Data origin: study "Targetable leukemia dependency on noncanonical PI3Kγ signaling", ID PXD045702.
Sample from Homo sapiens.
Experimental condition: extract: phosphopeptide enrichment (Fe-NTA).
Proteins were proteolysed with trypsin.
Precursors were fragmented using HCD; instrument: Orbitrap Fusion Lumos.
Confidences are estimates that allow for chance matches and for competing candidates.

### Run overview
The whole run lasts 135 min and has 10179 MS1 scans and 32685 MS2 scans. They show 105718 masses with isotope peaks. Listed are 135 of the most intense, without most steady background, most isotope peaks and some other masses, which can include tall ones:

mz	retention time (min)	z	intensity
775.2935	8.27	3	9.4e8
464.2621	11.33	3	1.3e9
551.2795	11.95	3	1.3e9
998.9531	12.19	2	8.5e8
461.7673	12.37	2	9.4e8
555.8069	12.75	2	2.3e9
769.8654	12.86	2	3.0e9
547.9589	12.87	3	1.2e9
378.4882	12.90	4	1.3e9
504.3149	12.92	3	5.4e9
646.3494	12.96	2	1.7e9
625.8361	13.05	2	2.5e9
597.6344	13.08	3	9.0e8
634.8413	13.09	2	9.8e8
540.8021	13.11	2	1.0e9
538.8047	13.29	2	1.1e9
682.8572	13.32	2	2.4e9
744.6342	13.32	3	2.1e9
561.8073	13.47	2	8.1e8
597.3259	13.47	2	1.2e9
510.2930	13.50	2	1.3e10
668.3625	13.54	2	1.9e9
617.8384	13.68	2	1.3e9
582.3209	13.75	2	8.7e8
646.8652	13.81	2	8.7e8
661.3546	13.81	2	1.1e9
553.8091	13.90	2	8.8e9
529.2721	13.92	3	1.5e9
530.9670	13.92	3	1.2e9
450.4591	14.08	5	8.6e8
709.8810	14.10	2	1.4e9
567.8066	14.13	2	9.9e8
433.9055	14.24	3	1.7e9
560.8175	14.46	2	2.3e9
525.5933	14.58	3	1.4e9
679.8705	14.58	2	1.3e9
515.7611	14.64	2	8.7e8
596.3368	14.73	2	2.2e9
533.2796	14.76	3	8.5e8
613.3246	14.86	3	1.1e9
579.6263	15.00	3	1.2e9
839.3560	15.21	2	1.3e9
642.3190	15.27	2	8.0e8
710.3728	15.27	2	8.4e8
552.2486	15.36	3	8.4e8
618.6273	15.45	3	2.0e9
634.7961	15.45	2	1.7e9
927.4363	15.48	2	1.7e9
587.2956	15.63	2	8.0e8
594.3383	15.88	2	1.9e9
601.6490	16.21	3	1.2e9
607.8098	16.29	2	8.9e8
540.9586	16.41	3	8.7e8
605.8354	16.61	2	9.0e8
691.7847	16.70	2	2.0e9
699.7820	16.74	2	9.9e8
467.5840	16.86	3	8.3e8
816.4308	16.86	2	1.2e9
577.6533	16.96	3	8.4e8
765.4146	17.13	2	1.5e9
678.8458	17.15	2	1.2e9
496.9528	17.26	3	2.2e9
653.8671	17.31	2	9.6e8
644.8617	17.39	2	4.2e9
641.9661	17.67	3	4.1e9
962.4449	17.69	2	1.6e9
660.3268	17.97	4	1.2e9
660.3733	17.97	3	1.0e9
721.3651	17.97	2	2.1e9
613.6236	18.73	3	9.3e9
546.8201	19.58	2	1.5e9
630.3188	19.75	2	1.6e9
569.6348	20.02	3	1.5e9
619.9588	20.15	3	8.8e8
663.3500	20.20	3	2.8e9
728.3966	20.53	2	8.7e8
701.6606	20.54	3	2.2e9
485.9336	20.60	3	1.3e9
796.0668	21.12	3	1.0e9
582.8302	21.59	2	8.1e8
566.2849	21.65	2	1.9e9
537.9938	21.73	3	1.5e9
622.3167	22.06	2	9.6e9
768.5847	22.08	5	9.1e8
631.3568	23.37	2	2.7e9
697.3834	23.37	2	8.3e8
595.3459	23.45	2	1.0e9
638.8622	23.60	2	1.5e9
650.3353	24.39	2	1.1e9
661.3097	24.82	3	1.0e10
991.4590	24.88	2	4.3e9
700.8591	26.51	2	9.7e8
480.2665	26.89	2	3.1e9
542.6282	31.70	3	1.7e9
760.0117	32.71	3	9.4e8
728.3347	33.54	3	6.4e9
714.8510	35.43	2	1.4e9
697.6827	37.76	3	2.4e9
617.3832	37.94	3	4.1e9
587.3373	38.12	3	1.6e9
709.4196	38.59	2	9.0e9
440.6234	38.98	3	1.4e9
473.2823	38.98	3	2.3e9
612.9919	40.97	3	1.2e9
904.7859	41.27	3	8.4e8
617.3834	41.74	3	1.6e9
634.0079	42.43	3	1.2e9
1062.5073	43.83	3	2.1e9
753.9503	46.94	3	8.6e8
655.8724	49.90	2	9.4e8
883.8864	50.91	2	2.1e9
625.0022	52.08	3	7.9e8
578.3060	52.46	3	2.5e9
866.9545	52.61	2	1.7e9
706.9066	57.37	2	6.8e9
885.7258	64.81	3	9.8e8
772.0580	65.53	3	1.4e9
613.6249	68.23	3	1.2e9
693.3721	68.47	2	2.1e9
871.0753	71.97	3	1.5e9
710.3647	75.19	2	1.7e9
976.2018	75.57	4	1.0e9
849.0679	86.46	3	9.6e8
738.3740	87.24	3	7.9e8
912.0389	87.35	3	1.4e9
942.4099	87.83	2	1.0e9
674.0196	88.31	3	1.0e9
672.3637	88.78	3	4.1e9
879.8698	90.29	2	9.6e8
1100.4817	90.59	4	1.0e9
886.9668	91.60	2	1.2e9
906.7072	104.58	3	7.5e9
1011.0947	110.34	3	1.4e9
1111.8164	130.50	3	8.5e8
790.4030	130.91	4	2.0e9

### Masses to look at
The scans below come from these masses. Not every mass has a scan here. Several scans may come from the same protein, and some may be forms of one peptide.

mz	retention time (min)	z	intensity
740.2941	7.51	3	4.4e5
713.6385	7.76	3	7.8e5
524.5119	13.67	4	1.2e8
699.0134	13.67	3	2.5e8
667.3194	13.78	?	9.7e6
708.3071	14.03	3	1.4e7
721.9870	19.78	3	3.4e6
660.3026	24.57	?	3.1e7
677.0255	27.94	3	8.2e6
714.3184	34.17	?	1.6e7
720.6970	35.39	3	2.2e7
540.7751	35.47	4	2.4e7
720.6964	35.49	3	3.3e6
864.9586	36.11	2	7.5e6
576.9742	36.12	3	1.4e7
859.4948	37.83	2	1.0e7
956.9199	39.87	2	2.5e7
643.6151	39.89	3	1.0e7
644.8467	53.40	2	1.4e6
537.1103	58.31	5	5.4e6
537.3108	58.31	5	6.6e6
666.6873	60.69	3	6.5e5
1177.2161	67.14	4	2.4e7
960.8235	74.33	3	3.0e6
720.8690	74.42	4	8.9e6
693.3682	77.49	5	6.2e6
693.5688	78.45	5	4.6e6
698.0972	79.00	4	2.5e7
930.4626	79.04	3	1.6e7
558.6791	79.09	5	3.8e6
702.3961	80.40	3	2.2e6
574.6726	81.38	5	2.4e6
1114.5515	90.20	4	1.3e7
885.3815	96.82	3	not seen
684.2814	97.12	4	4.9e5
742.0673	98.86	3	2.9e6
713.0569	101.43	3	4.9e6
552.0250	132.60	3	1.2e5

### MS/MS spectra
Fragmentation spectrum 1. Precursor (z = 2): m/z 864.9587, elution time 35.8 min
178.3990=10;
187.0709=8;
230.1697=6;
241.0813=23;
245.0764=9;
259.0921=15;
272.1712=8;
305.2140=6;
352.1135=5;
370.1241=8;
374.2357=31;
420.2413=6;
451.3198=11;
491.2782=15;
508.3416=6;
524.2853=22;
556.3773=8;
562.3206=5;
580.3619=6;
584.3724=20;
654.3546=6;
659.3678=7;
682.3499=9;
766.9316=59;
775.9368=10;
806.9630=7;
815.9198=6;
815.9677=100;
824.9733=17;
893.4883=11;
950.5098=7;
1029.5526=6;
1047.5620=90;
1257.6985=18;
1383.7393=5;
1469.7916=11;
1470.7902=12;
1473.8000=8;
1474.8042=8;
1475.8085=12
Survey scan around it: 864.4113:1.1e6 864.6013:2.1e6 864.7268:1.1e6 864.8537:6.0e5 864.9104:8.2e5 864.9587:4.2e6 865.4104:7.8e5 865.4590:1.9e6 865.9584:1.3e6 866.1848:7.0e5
Assigned peaks:
241.0813 → int(EE-H2O)
259.0921 → int(EE)
305.2140 → intact tag
451.3198 → y1
524.2853 → y7++
580.3619 → y2
584.3724 → b3-H3PO4
654.3546 → a3
682.3499 → b3
815.9677 → parent-H3PO4++
893.4883 → y5
950.5098 → y6
1029.5526 → y7-H2O
1047.5620 → y7
1257.6985 → y9
First choice: [+304.2071]-S[+79.9663]PLPGPSEEK[+304.2071]
How sure: almost certain
Source protein: Chromatin assembly factor 1 subunit B (CHAF1B, Q13112)

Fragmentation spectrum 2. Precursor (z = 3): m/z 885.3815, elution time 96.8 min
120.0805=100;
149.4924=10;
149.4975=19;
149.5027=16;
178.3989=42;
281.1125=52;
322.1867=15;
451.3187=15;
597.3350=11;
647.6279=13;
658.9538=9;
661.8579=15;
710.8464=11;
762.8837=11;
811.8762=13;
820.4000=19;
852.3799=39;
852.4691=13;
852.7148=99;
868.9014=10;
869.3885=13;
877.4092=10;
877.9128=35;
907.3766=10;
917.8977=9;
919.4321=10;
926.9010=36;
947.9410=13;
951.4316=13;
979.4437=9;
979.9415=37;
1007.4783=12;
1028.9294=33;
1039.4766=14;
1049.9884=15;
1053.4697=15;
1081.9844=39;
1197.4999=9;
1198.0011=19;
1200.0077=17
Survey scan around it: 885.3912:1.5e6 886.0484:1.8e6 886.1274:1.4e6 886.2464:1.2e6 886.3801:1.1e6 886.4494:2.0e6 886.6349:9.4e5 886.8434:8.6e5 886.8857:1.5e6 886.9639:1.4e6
Assigned peaks:
120.0805 → immonium F
281.1125 → y2
597.3350 → b5-H3PO4++
661.8579 → b6-H3PO4++
710.8464 → b6++
762.8837 → b8-H3PO4++
811.8762 → b8++
820.4000 → b9-H3PO4++
869.3885 → b9++
877.9128 → b10-H3PO4++
917.8977 → b10-H2O++
926.9010 → b10++
951.4316 → b11-H3PO4++
979.9415 → b12-H3PO4++
1028.9294 → b12++
1053.4697 → b13-H3PO4++
1081.9844 → b14-H3PO4++
First choice: [+304.2071]-K[+304.2071]EES[+79.9663]EESDDDM[+15.9949]GFGLFD
How sure: almost certain
Source protein: Large ribosomal subunit protein P2 (RPLP2, P05387) (or a close relative)

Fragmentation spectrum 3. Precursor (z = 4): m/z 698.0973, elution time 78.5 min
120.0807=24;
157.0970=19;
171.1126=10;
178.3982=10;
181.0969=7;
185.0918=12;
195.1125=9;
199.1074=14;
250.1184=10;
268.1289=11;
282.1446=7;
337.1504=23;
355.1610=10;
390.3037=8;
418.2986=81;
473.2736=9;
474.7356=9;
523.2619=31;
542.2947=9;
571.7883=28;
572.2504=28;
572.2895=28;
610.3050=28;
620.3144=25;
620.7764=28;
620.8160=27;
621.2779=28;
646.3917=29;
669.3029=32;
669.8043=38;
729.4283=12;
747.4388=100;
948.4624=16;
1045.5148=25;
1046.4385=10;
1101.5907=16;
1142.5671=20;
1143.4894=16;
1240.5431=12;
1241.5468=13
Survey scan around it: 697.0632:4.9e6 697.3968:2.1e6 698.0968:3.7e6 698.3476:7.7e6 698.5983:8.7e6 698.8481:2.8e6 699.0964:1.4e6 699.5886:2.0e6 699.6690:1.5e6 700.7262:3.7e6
Assigned peaks:
120.0807 → immonium F
157.0970 → int(SP-CO)
171.1126 → int(TP-CO)
181.0969 → int(TP-H2O)
185.0918 → int(SP)
195.1125 → int(PP)
199.1074 → int(TP)
282.1446 → int(SPP)
390.3037 → a1
418.2986 → b1
474.7356 → y9-H3PO4++
523.2619 → y10-H3PO4++
571.7883 → y11-H3PO4++
572.2504 → y10++
572.2895 → y11-H3PO4++ 13C
610.3050 → y5
620.3144 → y12-H3PO4++
620.7764 → y11++
620.8160 → y12-H3PO4++ 13C
621.2779 → y11++ 13C
646.3917 → b3
669.3029 → y12++
669.8043 → y12++ 13C
729.4283 → b4-H2O
747.4388 → b4
948.4624 → y9-H3PO4
1045.5148 → y10-H3PO4
1046.4385 → y9
1101.5907 → b8-H2O
1142.5671 → y11-H3PO4
1143.4894 → y10
1240.5431 → y11
1241.5468 → y11 13C
First choice: [+304.2071]-IPMTPTSSFVSPPPPTAS[+79.9663]PHSNR
How sure: highly likely
Other candidates: [+304.2071]-IPMTPTSSFVSPPPPT[+79.9663]ASPHSNR - less likely
The peaks do not settle the modification site.
Source protein: Interferon regulatory factor 2-binding protein 2 (IRF2BP2, Q7Z5L9)

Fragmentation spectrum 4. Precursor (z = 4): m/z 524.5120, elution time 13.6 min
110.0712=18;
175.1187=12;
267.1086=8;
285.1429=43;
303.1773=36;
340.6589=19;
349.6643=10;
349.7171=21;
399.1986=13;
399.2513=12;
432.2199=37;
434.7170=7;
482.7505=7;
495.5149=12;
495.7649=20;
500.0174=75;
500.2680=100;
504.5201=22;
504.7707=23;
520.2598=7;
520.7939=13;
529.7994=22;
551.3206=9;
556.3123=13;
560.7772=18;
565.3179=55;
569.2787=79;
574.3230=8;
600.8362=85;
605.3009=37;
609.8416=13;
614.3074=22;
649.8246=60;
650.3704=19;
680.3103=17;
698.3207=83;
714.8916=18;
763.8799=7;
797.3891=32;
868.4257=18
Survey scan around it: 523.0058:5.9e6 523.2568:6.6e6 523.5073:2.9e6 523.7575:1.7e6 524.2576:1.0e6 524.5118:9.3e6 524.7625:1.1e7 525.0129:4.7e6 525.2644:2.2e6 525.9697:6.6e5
Assigned peaks:
110.0712 → immonium H
175.1187 → y1
267.1086 → int(EH)
285.1429 → y4++
303.1773 → y2
340.6589 → y5-H2O++
349.6643 → y5++
349.7171 → b4-H3PO4++
399.1986 → y6++
399.2513 → b5-H3PO4++
432.2199 → y3
434.7170 → y7++
482.7505 → b6-H2O++
500.0174 → parent-H3PO4++++
500.2680 → parent-H3PO4++++ 13C
520.2598 → parent-NH3++++
529.7994 → b8-H3PO4++
565.3179 → b9-H3PO4++
569.2787 → y4
600.8362 → b10-H3PO4++
605.3009 → b9-H2O++
614.3074 → b9++
649.8246 → b10++
650.3704 → b11-H3PO4++
680.3103 → y5-H2O
698.3207 → y5
714.8916 → b12-H3PO4++
763.8799 → b12++
797.3891 → y6
868.4257 → y7
First choice: [+304.2071]-RPAS[+79.9663]VSSSAAVEHEQR
How sure: almost certain
Source protein: Interferon regulatory factor 2-binding protein 2 (IRF2BP2, Q7Z5L9)

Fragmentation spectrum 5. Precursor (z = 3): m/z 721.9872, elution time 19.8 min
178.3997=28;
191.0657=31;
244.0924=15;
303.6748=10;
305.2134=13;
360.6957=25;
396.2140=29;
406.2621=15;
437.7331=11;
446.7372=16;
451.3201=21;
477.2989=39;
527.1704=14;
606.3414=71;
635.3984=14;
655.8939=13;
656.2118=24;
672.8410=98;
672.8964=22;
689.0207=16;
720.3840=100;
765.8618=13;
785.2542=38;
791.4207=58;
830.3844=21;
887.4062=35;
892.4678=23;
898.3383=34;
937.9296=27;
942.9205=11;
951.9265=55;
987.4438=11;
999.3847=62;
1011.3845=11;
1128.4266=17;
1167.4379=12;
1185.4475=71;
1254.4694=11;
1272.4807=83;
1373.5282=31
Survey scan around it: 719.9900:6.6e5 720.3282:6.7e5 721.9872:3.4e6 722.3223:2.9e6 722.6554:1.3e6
Assigned peaks: -
First choice: no confident match

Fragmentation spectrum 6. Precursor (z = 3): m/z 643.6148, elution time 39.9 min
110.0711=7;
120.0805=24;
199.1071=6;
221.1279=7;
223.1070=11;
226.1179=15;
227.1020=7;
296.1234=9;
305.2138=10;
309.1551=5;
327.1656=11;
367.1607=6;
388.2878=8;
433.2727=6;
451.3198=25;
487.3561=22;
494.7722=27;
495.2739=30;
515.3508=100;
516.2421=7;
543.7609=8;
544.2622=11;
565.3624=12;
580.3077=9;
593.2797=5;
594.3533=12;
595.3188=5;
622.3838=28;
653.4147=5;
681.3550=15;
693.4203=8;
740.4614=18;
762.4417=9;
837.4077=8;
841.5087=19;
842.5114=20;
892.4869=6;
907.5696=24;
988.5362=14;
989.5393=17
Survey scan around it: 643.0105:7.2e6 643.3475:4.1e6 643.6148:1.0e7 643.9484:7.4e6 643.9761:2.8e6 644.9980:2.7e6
Assigned peaks:
120.0805 → immonium F
223.1070 → y2
305.2138 → intact tag
433.2727 → b2
580.3077 → b3
681.3550 → b4
837.4077 → b6-H3PO4
First choice: [+304.2071]-AGM[+15.9949]TSS[+79.9663]PDATTGQTFG
How sure: more likely than not
Other candidates: [+304.2071]-AGM[+15.9949]TS[+79.9663]SPDATTGQTFG - less likely
The peaks do not settle the modification site.
Source protein: Zinc finger protein 148 (ZNF148, Q9UQR1)

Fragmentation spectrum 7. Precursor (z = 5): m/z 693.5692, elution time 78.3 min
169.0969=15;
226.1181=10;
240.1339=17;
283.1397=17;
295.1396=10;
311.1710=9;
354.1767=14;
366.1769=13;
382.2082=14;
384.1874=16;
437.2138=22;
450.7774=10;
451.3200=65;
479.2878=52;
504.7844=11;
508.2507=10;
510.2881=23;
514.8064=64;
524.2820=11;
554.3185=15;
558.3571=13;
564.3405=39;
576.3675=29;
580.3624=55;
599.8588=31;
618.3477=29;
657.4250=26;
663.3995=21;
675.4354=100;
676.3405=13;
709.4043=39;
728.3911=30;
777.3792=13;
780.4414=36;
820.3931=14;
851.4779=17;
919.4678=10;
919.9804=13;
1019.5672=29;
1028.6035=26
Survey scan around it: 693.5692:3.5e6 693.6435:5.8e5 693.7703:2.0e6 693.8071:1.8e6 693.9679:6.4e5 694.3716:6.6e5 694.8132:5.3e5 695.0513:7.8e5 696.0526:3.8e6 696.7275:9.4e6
Assigned peaks:
169.0969 → int(PA)
226.1181 → int(PAG)
240.1339 → int(AAP)
283.1397 → int(PAGG)
311.1710 → int(AAPA)
354.1767 → int(PAGGA)
382.2082 → y4-NH3++
384.1874 → int(PGSAA)
451.3200 → y1
510.2881 → y7++
558.3571 → b3-H2O
576.3675 → b3
580.3624 → y2
657.4250 → b4-H2O
675.4354 → b4
709.4043 → y3
728.3911 → y13-H3PO4++
777.3792 → y13++
780.4414 → y4
851.4779 → y5
919.9804 → y18-H3PO4++
1019.5672 → y7
1028.6035 → b9
First choice: [+304.2071]-LASVPAGGAVAVSAAPGSAAPAAGS[+79.9663]APAAAEEK[+304.2071] isolated at M+1
How sure: highly likely
Source protein: Large ribosomal subunit protein P2 (RPLP2, P05387)

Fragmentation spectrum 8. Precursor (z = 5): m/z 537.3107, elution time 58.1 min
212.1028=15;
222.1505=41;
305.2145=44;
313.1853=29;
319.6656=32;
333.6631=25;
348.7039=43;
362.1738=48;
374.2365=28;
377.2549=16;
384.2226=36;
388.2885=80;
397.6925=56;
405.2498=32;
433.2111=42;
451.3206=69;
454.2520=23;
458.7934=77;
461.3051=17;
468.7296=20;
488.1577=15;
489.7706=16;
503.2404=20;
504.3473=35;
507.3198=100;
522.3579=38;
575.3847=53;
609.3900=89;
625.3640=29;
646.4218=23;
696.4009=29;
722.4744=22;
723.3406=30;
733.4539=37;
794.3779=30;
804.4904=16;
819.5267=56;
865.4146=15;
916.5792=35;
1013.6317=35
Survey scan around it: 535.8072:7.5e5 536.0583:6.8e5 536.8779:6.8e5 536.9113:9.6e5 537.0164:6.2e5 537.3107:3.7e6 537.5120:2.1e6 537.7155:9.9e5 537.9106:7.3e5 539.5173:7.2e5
Assigned peaks:
305.2145 → intact tag
405.2498 → int(PPPL)
451.3206 → y1
458.7934 → y6++
504.3473 → y2-H2O
507.3198 → y7++
522.3579 → y2
575.3847 → int(AAK[+304.2071])
609.3900 → y3
625.3640 → b4-H3PO4
646.4218 → int(AAAK[+304.2071])
696.4009 → b5-H3PO4
722.4744 → y4
723.3406 → b4
794.3779 → b5
819.5267 → y5
865.4146 → b6
916.5792 → y6
1013.6317 → y7
First choice: [+304.2071]-S[+79.9663]PPGAAASAAAK[+304.2071]PPPLSAK[+304.2071] isolated at M+1
How sure: almost certain
Source protein: Interferon regulatory factor 2-binding protein 2 (IRF2BP2, Q7Z5L9)

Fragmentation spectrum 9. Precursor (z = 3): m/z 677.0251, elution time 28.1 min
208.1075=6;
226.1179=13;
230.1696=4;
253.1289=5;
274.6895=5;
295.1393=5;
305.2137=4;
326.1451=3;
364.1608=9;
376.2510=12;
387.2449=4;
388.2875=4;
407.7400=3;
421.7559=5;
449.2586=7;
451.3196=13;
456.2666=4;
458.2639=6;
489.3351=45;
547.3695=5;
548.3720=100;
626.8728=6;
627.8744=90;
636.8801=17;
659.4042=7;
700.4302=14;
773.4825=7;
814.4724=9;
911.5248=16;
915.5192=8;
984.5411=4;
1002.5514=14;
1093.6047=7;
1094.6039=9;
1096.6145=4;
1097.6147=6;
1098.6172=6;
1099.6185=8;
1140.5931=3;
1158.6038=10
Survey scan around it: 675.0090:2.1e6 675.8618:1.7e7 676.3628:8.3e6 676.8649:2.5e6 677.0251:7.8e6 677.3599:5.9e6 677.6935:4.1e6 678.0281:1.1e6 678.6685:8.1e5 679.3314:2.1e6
Assigned peaks:
226.1179 → int(PQ)
274.6895 → y2++
305.2137 → intact tag
326.1451 → int(PNN)
376.2510 → b1
387.2449 → y4++
421.7559 → y5-H3PO4++
451.3196 → y1
489.3351 → b2
548.3720 → y2
659.4042 → y3-NH3
700.4302 → b4
773.4825 → y4
814.4724 → b5
915.5192 → b6
984.5411 → b7-H2O
1002.5514 → b7
1158.6038 → b9-H3PO4
First choice: [+304.2071]-ALPNNTSSS[+79.9663]PQPK[+304.2071]
How sure: highly likely
Source protein: Cellular tumor antigen p53 (TP53, P04637)

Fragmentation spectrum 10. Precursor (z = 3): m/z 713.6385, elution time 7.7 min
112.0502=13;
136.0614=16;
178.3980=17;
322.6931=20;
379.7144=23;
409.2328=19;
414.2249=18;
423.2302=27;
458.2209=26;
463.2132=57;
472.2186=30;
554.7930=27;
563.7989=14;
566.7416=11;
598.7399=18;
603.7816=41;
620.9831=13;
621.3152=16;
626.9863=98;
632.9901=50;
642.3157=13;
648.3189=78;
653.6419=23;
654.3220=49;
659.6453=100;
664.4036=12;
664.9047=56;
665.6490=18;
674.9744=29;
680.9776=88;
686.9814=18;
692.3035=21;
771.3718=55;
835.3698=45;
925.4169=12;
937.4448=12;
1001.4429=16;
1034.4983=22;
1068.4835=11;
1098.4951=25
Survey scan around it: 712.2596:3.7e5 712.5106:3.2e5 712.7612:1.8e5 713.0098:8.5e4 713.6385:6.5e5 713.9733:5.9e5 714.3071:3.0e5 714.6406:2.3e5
Assigned peaks:
322.6931 → b3-H3PO4++
379.7144 → b4-H3PO4++
423.2302 → b5-H3PO4++
463.2132 → b5-H2O++
472.2186 → b5++
566.7416 → y10-CH4SO++
598.7399 → y10++
603.7816 → b8-H3PO4++
680.9776 → parent-H3PO4+++
692.3035 → b9-H2O++
771.3718 → y7-CH4SO
835.3698 → y7
925.4169 → b5-H2O
1001.4429 → y9-H3PO4
1098.4951 → y10-H3PO4
First choice: [+304.2071]-RNS[+79.9663]NSPPS[+79.9663]PSSM[+15.9949]NQR
How sure: highly likely
Source protein: Interferon regulatory factor 2-binding protein 2 (IRF2BP2, Q7Z5L9)

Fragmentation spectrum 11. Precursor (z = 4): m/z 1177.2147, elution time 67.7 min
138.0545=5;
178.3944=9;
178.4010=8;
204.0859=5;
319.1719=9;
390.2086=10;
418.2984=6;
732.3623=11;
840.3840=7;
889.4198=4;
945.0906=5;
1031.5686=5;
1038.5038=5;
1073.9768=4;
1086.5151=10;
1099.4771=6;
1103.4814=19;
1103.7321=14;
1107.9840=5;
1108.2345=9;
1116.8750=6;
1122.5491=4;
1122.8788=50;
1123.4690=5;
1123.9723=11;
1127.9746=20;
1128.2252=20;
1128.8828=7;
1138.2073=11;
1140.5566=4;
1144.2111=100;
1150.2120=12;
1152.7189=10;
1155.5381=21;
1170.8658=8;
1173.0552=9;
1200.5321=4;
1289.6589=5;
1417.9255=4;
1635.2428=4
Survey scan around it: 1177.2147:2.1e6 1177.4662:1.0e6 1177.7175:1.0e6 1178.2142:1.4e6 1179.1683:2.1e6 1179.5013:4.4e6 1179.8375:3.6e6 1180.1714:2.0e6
Assigned peaks: -
First choice: not identified

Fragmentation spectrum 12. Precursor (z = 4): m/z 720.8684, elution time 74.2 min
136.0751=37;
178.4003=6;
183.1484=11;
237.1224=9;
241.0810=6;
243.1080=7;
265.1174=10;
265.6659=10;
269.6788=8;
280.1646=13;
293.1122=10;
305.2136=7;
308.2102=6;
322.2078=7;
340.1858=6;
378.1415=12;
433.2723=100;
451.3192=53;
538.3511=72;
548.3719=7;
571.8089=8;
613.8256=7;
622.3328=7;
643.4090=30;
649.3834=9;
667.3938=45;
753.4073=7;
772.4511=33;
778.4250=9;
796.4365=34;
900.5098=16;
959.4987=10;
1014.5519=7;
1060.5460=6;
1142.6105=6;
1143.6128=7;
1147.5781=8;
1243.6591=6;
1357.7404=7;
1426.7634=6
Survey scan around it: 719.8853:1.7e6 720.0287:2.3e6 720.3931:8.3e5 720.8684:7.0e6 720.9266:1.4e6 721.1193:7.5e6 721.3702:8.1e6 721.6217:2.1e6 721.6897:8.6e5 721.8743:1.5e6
Assigned peaks:
136.0751 → immonium Y
237.1224 → int(TY-CO)
243.1080 → int(QN)
265.1174 → int(TY)
269.6788 → y2++
293.1122 → int(YE)
305.2136 → intact tag
340.1858 → int(PLE)
378.1415 → int(IS[+79.9663]P)
433.2723 → b1
451.3192 → y1
538.3511 → y2
643.4090 → b3
649.3834 → y3-H2O
667.3938 → y3
772.4511 → b4
778.4250 → y4-H2O
796.4365 → y4
900.5098 → b5
959.4987 → y5
1014.5519 → b6
1060.5460 → y6
1142.6105 → b7
1143.6128 → b7 13C
1147.5781 → y7
1243.6591 → b8
First choice: [+304.2071]-QPLEQNQTIS[+79.9663]PLSTYEESK[+304.2071]
How sure: highly likely
Source protein: Zinc finger protein 148 (ZNF148, Q9UQR1)

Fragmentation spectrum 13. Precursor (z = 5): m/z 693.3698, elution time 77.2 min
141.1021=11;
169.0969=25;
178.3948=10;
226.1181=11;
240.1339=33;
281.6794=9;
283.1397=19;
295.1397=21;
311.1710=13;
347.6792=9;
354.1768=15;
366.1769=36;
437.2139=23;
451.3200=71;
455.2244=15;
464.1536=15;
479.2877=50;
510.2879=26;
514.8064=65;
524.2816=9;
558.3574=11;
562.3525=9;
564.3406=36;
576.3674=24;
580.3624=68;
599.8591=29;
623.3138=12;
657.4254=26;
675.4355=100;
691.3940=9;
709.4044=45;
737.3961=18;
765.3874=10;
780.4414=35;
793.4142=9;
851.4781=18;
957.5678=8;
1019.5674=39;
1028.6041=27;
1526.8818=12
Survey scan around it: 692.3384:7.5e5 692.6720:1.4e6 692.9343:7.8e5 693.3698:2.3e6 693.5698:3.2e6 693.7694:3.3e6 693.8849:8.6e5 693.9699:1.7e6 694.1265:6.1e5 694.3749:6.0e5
Assigned peaks:
141.1021 → int(PA-CO)
169.0969 → int(PA)
226.1181 → int(PAG)
240.1339 → int(AAP)
281.6794 → y2-H2O++
283.1397 → int(PAGG)
311.1710 → int(AAPA)
354.1768 → int(PAGGA)
451.3200 → y1
455.2244 → int(PAAGSA)
464.1536 → int(PGS[+79.9663]AA)
510.2879 → y7++
558.3574 → b3-H2O
562.3525 → y2-H2O
576.3674 → b3
580.3624 → y2
657.4254 → b4-H2O
675.4355 → b4
691.3940 → y3-H2O
709.4044 → y3
737.3961 → y13++
780.4414 → y4
851.4781 → y5
957.5678 → b8
1019.5674 → y7
1028.6041 → b9
1526.8818 → b15
First choice: [+304.2071]-LASVPAGGAVAVSAAPGS[+79.9663]AAPAAGSAPAAAEEK[+304.2071]
How sure: more likely than not
Other candidates: [+304.2071]-LASVPAGGAVAVS[+79.9663]AAPGSAAPAAGSAPAAAEEK[+304.2071] - less likely; [+304.2071]-LASVPAGGAVAVSAAPGSAAPAAGS[+79.9663]APAAAEEK[+304.2071] - less likely
The peaks do not settle the modification site.
Source protein: Large ribosomal subunit protein P2 (RPLP2, P05387)

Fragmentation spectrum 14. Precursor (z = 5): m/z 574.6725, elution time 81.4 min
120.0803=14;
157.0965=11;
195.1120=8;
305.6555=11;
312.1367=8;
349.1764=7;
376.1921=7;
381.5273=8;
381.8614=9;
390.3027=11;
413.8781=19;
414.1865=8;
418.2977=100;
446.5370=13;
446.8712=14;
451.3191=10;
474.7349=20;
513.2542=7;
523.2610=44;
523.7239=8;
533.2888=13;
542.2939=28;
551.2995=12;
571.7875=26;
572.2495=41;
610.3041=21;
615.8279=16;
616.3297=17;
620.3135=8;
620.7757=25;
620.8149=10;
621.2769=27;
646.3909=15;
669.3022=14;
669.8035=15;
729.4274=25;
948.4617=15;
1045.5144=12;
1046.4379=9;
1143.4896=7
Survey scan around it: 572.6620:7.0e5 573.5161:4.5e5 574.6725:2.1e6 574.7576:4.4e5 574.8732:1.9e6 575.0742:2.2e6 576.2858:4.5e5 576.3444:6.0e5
Assigned peaks:
120.0803 → immonium F
195.1120 → int(PP)
305.6555 → y5++
376.1921 → y3
390.3027 → a1
414.1865 → y11+++
418.2977 → b1
446.5370 → y12+++
446.8712 → y12+++ 13C
474.7349 → y9-H3PO4++
513.2542 → y4
523.2610 → y10-H3PO4++
523.7239 → y9++
571.7875 → y11-H3PO4++
572.2495 → y10++
610.3041 → y5
620.3135 → y12-H3PO4++
620.7757 → y11++
620.8149 → y12-H3PO4++ 13C
621.2769 → y11++ 13C
646.3909 → b3
669.3022 → y12++
669.8035 → y12++ 13C
729.4274 → b4-H3PO4
948.4617 → y9-H3PO4
1045.5144 → y10-H3PO4
1046.4379 → y9
1143.4896 → y10
First choice: [+304.2071]-IPMT[+79.9663]PTSSFVSPPPPTAS[+79.9663]PHSNR
How sure: about even
Other candidates: [+304.2071]-IPMT[+79.9663]PTSSFVSPPPPT[+79.9663]ASPHSNR - less likely; [+304.2071]-IPMTPTS[+79.9663]SFVSPPPPTAS[+79.9663]PHSNR - less likely; [+304.2071]-IPMTPTSS[+79.9663]FVSPPPPTAS[+79.9663]PHSNR - less likely
The peaks do not settle the modification site.
Source protein: Interferon regulatory factor 2-binding protein 2 (IRF2BP2, Q7Z5L9), if the peptide is right

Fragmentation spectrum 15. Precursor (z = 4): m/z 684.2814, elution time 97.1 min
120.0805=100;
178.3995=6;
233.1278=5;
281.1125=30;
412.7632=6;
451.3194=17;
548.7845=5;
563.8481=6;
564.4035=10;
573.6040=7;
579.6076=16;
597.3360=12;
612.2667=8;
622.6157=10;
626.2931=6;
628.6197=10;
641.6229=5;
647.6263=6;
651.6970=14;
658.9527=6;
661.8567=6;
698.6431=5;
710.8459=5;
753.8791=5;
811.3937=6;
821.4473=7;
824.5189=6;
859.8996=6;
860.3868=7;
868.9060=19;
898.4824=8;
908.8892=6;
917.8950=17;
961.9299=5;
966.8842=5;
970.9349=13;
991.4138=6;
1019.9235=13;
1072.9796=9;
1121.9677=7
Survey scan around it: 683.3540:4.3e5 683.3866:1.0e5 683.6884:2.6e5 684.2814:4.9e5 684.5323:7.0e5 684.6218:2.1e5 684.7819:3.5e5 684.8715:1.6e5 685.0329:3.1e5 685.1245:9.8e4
Relative to scan 2, the neutral mass is about 79.97 Da heavier. Shared peaks include that scan's b6++ and y2. Shifted by that mass, divided by the ion's charge: that scan's b10++ to 966.8842.
Assigned peaks:
120.0805 → immonium F
281.1125 → y2
597.3360 → b5-H3PO4++
661.8567 → b6-H3PO4++
710.8459 → b6++
860.3868 → b9-H3PO4++
917.8950 → b10-H3PO4++
966.8842 → b10++
991.4138 → b11-H3PO4++
1019.9235 → b12-H3PO4++
1121.9677 → b14-H3PO4++
First choice: [+304.2071]-K[+304.2071]EES[+79.9663]EES[+79.9663]DDDM[+15.9949]GFGLFD
How sure: almost certain
Source protein: Large ribosomal subunit protein P2 (RPLP2, P05387) (or a close relative)

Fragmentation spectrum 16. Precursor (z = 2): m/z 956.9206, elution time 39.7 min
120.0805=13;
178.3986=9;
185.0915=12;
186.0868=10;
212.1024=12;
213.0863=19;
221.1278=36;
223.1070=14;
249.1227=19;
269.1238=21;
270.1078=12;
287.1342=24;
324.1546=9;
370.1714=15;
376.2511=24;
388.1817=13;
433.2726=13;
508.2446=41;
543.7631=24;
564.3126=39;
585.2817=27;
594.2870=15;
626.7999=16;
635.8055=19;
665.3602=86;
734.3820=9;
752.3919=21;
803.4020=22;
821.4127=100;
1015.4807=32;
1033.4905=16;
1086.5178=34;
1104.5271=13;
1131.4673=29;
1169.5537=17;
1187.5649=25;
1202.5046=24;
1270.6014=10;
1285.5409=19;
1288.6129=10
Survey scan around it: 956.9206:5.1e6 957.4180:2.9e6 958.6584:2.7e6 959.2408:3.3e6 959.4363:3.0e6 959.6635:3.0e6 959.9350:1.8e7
Assigned peaks:
120.0805 → immonium F
185.0915 → int(PD-CO)
186.0868 → int(GQ)
213.0863 → int(PD)
221.1278 → int(TF-CO)
223.1070 → y2
249.1227 → int(TF)
269.1238 → int(TGQ-H2O)
287.1342 → int(TGQ)
324.1546 → y3
376.2511 → b1
388.1817 → int(TTGQ)
433.2726 → b2
564.3126 → b3
665.3602 → b4
734.3820 → b5-H2O
752.3919 → b5
821.4127 → b6-H3PO4
1033.4905 → b8-H3PO4
1104.5271 → b9-H3PO4
1131.4673 → b8
1202.5046 → b9
1285.5409 → b10-H2O
First choice: [+304.2071]-AGMTSS[+79.9663]PDATTGQTFG
How sure: almost certain
Source protein: Zinc finger protein 148 (ZNF148, Q9UQR1)

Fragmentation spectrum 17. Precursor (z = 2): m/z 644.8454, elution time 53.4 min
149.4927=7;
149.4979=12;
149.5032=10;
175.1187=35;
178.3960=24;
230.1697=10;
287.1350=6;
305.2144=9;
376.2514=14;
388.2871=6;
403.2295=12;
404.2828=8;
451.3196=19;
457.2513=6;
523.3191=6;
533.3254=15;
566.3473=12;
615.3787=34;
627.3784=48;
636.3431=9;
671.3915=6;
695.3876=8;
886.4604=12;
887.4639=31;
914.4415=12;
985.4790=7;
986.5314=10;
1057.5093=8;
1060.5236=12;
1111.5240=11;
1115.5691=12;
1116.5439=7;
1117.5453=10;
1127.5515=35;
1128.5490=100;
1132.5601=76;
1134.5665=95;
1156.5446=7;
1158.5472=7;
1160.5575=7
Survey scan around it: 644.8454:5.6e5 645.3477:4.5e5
Assigned peaks:
175.1187 → y1
287.1350 → y2-NH3
305.2144 → intact tag
376.2514 → b1
403.2295 → y3
523.3191 → b2
886.4604 → b5
First choice: [+304.2071]-AFFSEVER
How sure: more likely than not
Source protein: Proliferation-associated protein 2G4 (PA2G4, Q9UQ80), if the peptide is right

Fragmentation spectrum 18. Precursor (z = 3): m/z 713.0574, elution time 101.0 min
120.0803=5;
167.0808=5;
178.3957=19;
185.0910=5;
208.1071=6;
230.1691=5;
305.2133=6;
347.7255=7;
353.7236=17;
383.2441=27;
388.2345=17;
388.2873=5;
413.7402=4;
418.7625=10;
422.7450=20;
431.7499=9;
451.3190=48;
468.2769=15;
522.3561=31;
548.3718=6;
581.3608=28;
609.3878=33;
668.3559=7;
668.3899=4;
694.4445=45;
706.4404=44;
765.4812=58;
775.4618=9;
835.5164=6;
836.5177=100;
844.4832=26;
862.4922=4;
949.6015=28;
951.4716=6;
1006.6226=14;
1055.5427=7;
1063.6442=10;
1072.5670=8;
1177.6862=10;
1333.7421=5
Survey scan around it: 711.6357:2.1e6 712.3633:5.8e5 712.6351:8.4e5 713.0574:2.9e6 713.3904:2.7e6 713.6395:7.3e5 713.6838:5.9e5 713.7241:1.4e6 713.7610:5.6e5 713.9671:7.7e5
Assigned peaks:
167.0808 → int(PS-H2O)
185.0910 → int(PS)
305.2133 → intact tag
353.7236 → y4++
388.2345 → y5-H3PO4++
431.7499 → y6-H3PO4++
451.3190 → y1
468.2769 → b1
522.3561 → y2
581.3608 → b2
609.3878 → y3
694.4445 → b3
706.4404 → y4
765.4812 → b4
775.4618 → y5-H3PO4
836.5177 → b5
862.4922 → y6-H3PO4
949.6015 → b6
1006.6226 → b7
1063.6442 → b8
1177.6862 → b9
1333.7421 → b11-H3PO4
First choice: [+304.2071]-YLLAALGGNSS[+79.9663]PSAK[+304.2071]
How sure: almost certain
Source protein: Large ribosomal subunit protein P2 (RPLP2, P05387)

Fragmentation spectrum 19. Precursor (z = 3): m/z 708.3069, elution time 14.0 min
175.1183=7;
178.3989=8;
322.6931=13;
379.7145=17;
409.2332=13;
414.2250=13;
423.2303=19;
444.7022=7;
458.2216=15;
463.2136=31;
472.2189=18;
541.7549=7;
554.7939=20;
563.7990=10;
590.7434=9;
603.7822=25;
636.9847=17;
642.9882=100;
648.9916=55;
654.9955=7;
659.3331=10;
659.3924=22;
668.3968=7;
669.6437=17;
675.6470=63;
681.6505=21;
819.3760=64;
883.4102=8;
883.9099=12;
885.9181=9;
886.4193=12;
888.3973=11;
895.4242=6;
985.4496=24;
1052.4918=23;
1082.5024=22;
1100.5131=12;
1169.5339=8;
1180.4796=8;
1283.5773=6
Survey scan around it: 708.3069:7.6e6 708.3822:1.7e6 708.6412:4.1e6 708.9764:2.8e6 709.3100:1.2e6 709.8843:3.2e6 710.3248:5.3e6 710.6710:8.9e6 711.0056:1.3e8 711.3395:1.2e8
Compared with scan 10, this peptide measures about 15.99 Da lighter. Recurring here: scan 10's b5++. Moved by the same mass, divided by the ion's charge: scan 10's y7 to 819.3760, y10++ to 590.7434.
Assigned peaks:
175.1183 → y1
322.6931 → b3-H3PO4++
379.7145 → b4-H3PO4++
423.2303 → b5-H3PO4++
444.7022 → y8-H3PO4++
463.2136 → b5-H2O++
472.2189 → b5++
541.7549 → y10-H3PO4++
590.7434 → y10++
603.7822 → b8-H3PO4++
675.6470 → parent-H3PO4+++
819.3760 → y7
888.3973 → y8-H3PO4
985.4496 → y9-H3PO4
1082.5024 → y10-H3PO4
1169.5339 → y11-H3PO4
1180.4796 → y10
1283.5773 → y12-H3PO4
First choice: [+304.2071]-RNS[+79.9663]NSPPS[+79.9663]PSSMNQR
How sure: almost certain
Source protein: Interferon regulatory factor 2-binding protein 2 (IRF2BP2, Q7Z5L9)

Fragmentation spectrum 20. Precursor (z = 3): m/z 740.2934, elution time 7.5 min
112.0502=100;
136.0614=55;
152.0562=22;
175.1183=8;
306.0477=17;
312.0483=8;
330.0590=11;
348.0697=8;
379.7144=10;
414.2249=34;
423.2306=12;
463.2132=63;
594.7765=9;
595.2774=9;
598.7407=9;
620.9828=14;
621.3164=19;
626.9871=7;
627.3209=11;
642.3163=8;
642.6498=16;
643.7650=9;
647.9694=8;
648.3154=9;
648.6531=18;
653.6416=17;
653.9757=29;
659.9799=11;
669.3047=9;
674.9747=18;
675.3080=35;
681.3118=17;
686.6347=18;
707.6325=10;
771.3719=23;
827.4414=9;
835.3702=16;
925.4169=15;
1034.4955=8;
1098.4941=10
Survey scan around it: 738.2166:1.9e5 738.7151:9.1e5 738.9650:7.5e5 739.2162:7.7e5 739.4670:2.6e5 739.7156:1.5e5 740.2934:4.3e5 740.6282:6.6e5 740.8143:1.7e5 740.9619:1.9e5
Assigned peaks:
175.1183 → y1
379.7144 → b4-H3PO4++
463.2132 → b5-H3PO4++
598.7407 → y10++
643.7650 → b8-H3PO4++
707.6325 → parent-H3PO4+++
771.3719 → y7-CH4SO
835.3702 → y7
925.4169 → b5-H3PO4
1098.4941 → y10-H3PO4
First choice: [+304.2071]-RNS[+79.9663]NS[+79.9663]PPS[+79.9663]PSSM[+15.9949]NQR
How sure: highly likely
Source protein: Interferon regulatory factor 2-binding protein 2 (IRF2BP2, Q7Z5L9)

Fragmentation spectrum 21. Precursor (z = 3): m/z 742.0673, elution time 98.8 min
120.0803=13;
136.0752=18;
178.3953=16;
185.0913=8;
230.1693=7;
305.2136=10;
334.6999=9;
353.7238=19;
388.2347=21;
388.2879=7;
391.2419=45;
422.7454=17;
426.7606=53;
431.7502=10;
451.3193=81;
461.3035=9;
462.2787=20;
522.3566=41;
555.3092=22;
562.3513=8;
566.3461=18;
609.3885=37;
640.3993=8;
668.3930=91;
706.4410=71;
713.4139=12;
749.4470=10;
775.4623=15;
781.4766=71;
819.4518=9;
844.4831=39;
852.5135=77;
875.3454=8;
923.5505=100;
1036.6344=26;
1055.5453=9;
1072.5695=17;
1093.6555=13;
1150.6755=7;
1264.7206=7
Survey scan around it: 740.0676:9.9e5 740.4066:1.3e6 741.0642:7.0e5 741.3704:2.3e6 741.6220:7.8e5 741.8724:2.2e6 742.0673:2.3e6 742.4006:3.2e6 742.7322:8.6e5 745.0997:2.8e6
Relative to scan 18, this peptide measures about 87.03 Da heavier. The peaks in common include scan 18's y1, y2, y3, y4 and y4++. Moved by the same mass: that scan's b1 to 555.3092 (b2 here), b2 to 668.3930 (b3 here), b3 to 781.4766 (b4 here), b4 to 852.5135 (b5 here), b5 to 923.5505 (b6 here).
Assigned peaks:
136.0752 → immonium Y
185.0913 → int(PS)
305.2136 → intact tag
353.7238 → y4++
388.2347 → y5-H3PO4++
431.7502 → y6-H3PO4++
451.3193 → y1
522.3566 → y2
555.3092 → b2
609.3885 → y3
640.3993 → a3
668.3930 → b3
706.4410 → y4
775.4623 → y5-H3PO4
781.4766 → b4
852.5135 → b5
923.5505 → b6
1036.6344 → b7
1093.6555 → b8
1150.6755 → b9
1264.7206 → b10
First choice: [+304.2071]-SYLLAALGGNSS[+79.9663]PSAK[+304.2071]
How sure: almost certain
Source protein: Large ribosomal subunit protein P2 (RPLP2, P05387)

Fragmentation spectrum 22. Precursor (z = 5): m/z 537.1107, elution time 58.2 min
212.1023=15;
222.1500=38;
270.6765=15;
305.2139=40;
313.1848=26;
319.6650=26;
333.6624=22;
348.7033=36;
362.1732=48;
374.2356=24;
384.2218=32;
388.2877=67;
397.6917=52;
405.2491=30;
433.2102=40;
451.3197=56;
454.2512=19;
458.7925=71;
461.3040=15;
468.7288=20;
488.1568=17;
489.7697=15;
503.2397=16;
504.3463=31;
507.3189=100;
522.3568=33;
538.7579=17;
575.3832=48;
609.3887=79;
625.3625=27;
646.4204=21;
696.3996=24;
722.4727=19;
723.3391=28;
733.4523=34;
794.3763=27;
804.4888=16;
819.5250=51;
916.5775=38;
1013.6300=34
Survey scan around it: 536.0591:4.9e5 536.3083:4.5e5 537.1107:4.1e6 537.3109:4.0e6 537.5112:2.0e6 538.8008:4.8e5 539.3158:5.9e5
Assigned peaks:
305.2139 → intact tag
405.2491 → int(PPPL)
451.3197 → y1
458.7925 → y6++
504.3463 → y2-H2O
507.3189 → y7++
522.3568 → y2
575.3832 → int(AAK[+304.2071])
609.3887 → y3
625.3625 → b4-H3PO4
646.4204 → int(AAAK[+304.2071])
696.3996 → b5-H3PO4
722.4727 → y4
723.3391 → b4
794.3763 → b5
819.5250 → y5
916.5775 → y6
1013.6300 → y7
First choice: [+304.2071]-S[+79.9663]PPGAAASAAAK[+304.2071]PPPLSAK[+304.2071]
How sure: almost certain
Source protein: Interferon regulatory factor 2-binding protein 2 (IRF2BP2, Q7Z5L9)

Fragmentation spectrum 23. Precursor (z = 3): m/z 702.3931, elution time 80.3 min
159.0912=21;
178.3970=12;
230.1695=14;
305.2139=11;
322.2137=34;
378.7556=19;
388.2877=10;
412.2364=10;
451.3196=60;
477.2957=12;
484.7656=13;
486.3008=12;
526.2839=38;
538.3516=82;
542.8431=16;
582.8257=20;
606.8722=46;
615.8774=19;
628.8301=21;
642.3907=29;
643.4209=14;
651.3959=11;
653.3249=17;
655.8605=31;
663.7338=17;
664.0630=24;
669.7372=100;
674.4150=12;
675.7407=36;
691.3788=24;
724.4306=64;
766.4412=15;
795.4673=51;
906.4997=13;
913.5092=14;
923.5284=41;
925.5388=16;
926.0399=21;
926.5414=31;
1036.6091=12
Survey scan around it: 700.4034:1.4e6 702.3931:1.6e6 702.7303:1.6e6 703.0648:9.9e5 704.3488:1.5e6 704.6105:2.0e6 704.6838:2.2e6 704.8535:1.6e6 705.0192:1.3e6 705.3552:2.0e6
Assigned peaks:
159.0912 → immonium W
305.2139 → intact tag
322.2137 → b3-H3PO4++
378.7556 → b4-H3PO4++
451.3196 → y1
484.7656 → b5++
486.3008 → b6-H3PO4++
526.2839 → b6-H2O++
538.3516 → y2
542.8431 → b7-H3PO4++
582.8257 → b7-H2O++
606.8722 → b8-H3PO4++
642.3907 → b9-H3PO4++
643.4209 → b3-H3PO4
655.8605 → b8++
669.7372 → parent-H3PO4+++
691.3788 → b9++
724.4306 → y3
795.4673 → y4
906.4997 → y5-NH3
923.5284 → y5
1036.6091 → y6
First choice: [+304.2071]-RVT[+79.9663]LNTLQAWSK[+304.2071]
How sure: highly likely
Source protein: Chromatin assembly factor 1 subunit B (CHAF1B, Q13112)

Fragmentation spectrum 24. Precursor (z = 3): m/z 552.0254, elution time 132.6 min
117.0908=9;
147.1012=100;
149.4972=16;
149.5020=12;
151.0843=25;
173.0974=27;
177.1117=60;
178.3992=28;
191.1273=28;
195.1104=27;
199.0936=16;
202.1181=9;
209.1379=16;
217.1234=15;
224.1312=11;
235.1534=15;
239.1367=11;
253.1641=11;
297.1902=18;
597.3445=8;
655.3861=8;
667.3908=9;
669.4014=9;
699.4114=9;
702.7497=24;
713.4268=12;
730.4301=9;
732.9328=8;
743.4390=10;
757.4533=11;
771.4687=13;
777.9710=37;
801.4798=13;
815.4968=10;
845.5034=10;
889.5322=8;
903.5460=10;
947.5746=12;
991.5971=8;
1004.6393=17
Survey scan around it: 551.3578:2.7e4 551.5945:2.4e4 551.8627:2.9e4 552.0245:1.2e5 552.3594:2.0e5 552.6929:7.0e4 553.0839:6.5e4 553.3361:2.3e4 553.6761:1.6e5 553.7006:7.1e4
Assigned peaks: -
First choice: unassigned

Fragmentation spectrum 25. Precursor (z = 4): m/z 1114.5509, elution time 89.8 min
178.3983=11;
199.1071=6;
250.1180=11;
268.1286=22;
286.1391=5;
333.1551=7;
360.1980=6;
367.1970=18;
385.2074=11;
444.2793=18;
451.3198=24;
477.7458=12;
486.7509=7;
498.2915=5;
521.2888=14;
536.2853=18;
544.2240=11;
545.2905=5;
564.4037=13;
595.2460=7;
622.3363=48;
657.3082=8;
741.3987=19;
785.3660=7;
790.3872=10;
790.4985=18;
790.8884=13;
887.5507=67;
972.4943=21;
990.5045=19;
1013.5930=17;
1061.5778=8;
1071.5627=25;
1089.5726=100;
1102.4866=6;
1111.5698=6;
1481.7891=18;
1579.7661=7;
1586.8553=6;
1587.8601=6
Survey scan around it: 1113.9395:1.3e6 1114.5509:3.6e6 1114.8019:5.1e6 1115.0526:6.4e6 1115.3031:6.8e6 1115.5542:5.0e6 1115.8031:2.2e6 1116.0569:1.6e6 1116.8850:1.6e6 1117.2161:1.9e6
Assigned peaks:
199.1071 → int(TP)
268.1286 → int(PTS-H2O)
286.1391 → int(PTS)
385.2074 → int(SVPT)
444.2793 → y5++
451.3198 → y1
498.2915 → int(PTSVI)
521.2888 → b2
544.2240 → int(PSTEE)
564.4037 → y2
622.3363 → b3
657.3082 → int(PSTEEI)
741.3987 → y12-H3PO4++
790.3872 → y12++
790.4985 → y4
790.8884 → y12++ 13C
887.5507 → y5
972.4943 → b7-H2O
990.5045 → b7
1013.5930 → y7-H3PO4
1061.5778 → a8
1071.5627 → b8-H2O
1089.5726 → b8
1111.5698 → y7
1481.7891 → y12-H3PO4
1579.7661 → y12
1586.8553 → b13
1587.8601 → b13 13C
First choice: [+304.2071]-TDTPPSSVPTSVISTPSTEEIQSETPGDAQGS[+79.9663]PPELK[+304.2071]
How sure: highly likely
Source protein: Chromatin assembly factor 1 subunit B (CHAF1B, Q13112)

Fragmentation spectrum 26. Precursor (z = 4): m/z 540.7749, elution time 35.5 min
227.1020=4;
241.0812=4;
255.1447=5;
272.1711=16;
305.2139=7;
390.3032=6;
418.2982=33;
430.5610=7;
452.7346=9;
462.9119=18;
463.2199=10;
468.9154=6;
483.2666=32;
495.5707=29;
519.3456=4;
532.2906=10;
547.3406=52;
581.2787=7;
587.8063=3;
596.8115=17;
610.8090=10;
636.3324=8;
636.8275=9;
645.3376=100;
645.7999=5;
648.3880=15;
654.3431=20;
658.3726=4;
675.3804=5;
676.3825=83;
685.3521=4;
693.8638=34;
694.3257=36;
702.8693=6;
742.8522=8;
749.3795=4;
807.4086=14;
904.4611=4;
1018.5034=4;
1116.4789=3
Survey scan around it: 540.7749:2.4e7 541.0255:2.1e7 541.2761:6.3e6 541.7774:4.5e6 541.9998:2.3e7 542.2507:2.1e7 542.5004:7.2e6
Assigned peaks:
227.1020 → int(EP)
255.1447 → y2-NH3
272.1711 → y2
305.2139 → intact tag
390.3032 → a1
418.2982 → b1
463.2199 → y11+++
483.2666 → y4
495.5707 → y12+++
519.3456 → a2
532.2906 → y9-H3PO4++
547.3406 → b2
581.2787 → y9++
596.8115 → y10-H3PO4++
645.3376 → y11-H3PO4++
645.7999 → y10++
648.3880 → a3
658.3726 → b3-H2O
676.3825 → b3
693.8638 → y12-H3PO4++
694.3257 → y11++
742.8522 → y12++
First choice: [+304.2071]-LEEPPELNRQS[+79.9663]PNPR
How sure: almost certain
Source protein: Interferon regulatory factor 2-binding protein 2 (IRF2BP2, Q7Z5L9)

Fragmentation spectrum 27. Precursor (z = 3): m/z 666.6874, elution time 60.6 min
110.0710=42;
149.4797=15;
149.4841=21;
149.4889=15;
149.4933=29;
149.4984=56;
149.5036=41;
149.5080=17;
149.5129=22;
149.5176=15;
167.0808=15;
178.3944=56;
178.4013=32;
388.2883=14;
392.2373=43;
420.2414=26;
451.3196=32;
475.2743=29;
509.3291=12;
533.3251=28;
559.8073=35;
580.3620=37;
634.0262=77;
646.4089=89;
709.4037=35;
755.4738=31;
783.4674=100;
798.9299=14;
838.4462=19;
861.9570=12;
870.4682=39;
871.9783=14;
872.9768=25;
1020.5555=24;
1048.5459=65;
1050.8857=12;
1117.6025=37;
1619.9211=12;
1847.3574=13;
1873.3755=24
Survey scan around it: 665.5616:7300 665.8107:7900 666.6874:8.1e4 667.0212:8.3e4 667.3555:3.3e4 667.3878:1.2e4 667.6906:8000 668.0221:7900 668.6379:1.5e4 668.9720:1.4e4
Assigned peaks:
110.0710 → immonium H
392.2373 → b4++
420.2414 → b1
451.3196 → y1
475.2743 → b6-H3PO4++
533.3251 → b2
580.3620 → y2
634.0262 → parent-H3PO4+++
646.4089 → b3
709.4037 → y3
755.4738 → a4
783.4674 → b4
838.4462 → y4
1020.5555 → y6-H3PO4
1117.6025 → y7-H3PO4
First choice: [+304.2071]-DLLHPS[+79.9663]LEEEK[+304.2071]
How sure: almost certain
Source protein: Ribosomal protein eS27-like (RPS27L, Q71UM5)

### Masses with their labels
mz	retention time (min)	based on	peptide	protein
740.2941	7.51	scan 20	[+304.2071]-RNS[+79.9663]NS[+79.9663]PPS[+79.9663]PSSM[+15.9949]NQR	IRF2BP2
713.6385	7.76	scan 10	[+304.2071]-RNS[+79.9663]NSPPS[+79.9663]PSSM[+15.9949]NQR	IRF2BP2
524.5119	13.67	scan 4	[+304.2071]-RPAS[+79.9663]VSSSAAVEHEQR	IRF2BP2
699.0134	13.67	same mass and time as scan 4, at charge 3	[+304.2071]-RPAS[+79.9663]VSSSAAVEHEQR	IRF2BP2
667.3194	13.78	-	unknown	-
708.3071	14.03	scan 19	[+304.2071]-RNS[+79.9663]NSPPS[+79.9663]PSSMNQR	IRF2BP2
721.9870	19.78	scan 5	unknown	-
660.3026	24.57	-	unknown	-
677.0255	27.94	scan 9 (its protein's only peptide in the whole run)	[+304.2071]-ALPNNTSSS[+79.9663]PQPK[+304.2071]	TP53 (rests on one peptide)
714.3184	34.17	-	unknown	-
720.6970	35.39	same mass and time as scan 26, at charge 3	[+304.2071]-LEEPPELNRQS[+79.9663]PNPR	IRF2BP2
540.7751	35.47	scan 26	[+304.2071]-LEEPPELNRQS[+79.9663]PNPR	IRF2BP2
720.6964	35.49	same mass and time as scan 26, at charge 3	[+304.2071]-LEEPPELNRQS[+79.9663]PNPR	IRF2BP2
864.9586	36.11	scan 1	[+304.2071]-S[+79.9663]PLPGPSEEK[+304.2071]	CHAF1B
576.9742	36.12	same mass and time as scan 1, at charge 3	[+304.2071]-S[+79.9663]PLPGPSEEK[+304.2071]	CHAF1B
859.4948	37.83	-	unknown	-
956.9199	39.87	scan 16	[+304.2071]-AGMTSS[+79.9663]PDATTGQTFG	ZNF148
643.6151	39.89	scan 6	[+304.2071]-AGM[+15.9949]TSS[+79.9663]PDATTGQTFG (site uncertain)	ZNF148
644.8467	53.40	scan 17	[+304.2071]-AFFSEVER (uncertain)	PA2G4, if the peptide is right
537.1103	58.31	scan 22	[+304.2071]-S[+79.9663]PPGAAASAAAK[+304.2071]PPPLSAK[+304.2071]	IRF2BP2
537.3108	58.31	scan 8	[+304.2071]-S[+79.9663]PPGAAASAAAK[+304.2071]PPPLSAK[+304.2071] isolated at M+1	IRF2BP2
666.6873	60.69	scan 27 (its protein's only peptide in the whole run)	[+304.2071]-DLLHPS[+79.9663]LEEEK[+304.2071]	RPS27L (rests on one peptide)
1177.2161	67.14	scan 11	unknown	-
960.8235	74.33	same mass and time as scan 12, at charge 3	[+304.2071]-QPLEQNQTIS[+79.9663]PLSTYEESK[+304.2071]	ZNF148
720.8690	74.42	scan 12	[+304.2071]-QPLEQNQTIS[+79.9663]PLSTYEESK[+304.2071]	ZNF148
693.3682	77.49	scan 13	[+304.2071]-LASVPAGGAVAVSAAPGS[+79.9663]AAPAAGSAPAAAEEK[+304.2071] (site uncertain)	RPLP2
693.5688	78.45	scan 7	[+304.2071]-LASVPAGGAVAVSAAPGSAAPAAGS[+79.9663]APAAAEEK[+304.2071] isolated at M+1	RPLP2
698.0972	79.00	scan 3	[+304.2071]-IPMTPTSSFVSPPPPTAS[+79.9663]PHSNR (site uncertain)	IRF2BP2
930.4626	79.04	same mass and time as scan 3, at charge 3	[+304.2071]-IPMTPTSSFVSPPPPTAS[+79.9663]PHSNR (site uncertain)	IRF2BP2
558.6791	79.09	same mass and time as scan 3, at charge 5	[+304.2071]-IPMTPTSSFVSPPPPTAS[+79.9663]PHSNR (site uncertain)	IRF2BP2
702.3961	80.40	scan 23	[+304.2071]-RVT[+79.9663]LNTLQAWSK[+304.2071]	CHAF1B
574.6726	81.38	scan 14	[+304.2071]-IPMT[+79.9663]PTSSFVSPPPPTAS[+79.9663]PHSNR (only a guess)	IRF2BP2, if the peptide is right
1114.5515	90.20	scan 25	[+304.2071]-TDTPPSSVPTSVISTPSTEEIQSETPGDAQGS[+79.9663]PPELK[+304.2071]	CHAF1B
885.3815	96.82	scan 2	[+304.2071]-K[+304.2071]EES[+79.9663]EESDDDM[+15.9949]GFGLFD	RPLP2 (or a close relative)
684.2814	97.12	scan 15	[+304.2071]-K[+304.2071]EES[+79.9663]EES[+79.9663]DDDM[+15.9949]GFGLFD	RPLP2 (or a close relative)
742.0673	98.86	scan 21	[+304.2071]-SYLLAALGGNSS[+79.9663]PSAK[+304.2071]	RPLP2
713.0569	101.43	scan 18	[+304.2071]-YLLAALGGNSS[+79.9663]PSAK[+304.2071]	RPLP2
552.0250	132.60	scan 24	unknown	-

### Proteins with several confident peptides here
- Scans 1, 23 and 25: 3 peptides of Chromatin assembly factor 1 subunit B (CHAF1B, Q13112). These scans cover residues 458-467, 483-494 and 507-543 of its 559 residues.
- Scans 2, 7, 13, 15, 18 and 21: 4 peptides of Large ribosomal subunit protein P2 (RPLP2, P05387). These scans cover residues 6-21, 62-94 and 99-115 of its 115 residues. 1 of the peptides could also come from a close relative.
- Scans 3, 4, 8, 10, 19, 20, 22 and 26: 5 peptides of Interferon regulatory factor 2-binding protein 2 (IRF2BP2, Q7Z5L9). These scans cover residues 71-89, 165-179, 237-252, 389-411 and 453-467 of its 587 residues. Scan 14 may belong here too.
- Scans 6, 12 and 16: 2 peptides of Zinc finger protein 148 (ZNF148, Q9UQR1). These scans cover residues 403-421 and 779-794 of its 794 residues.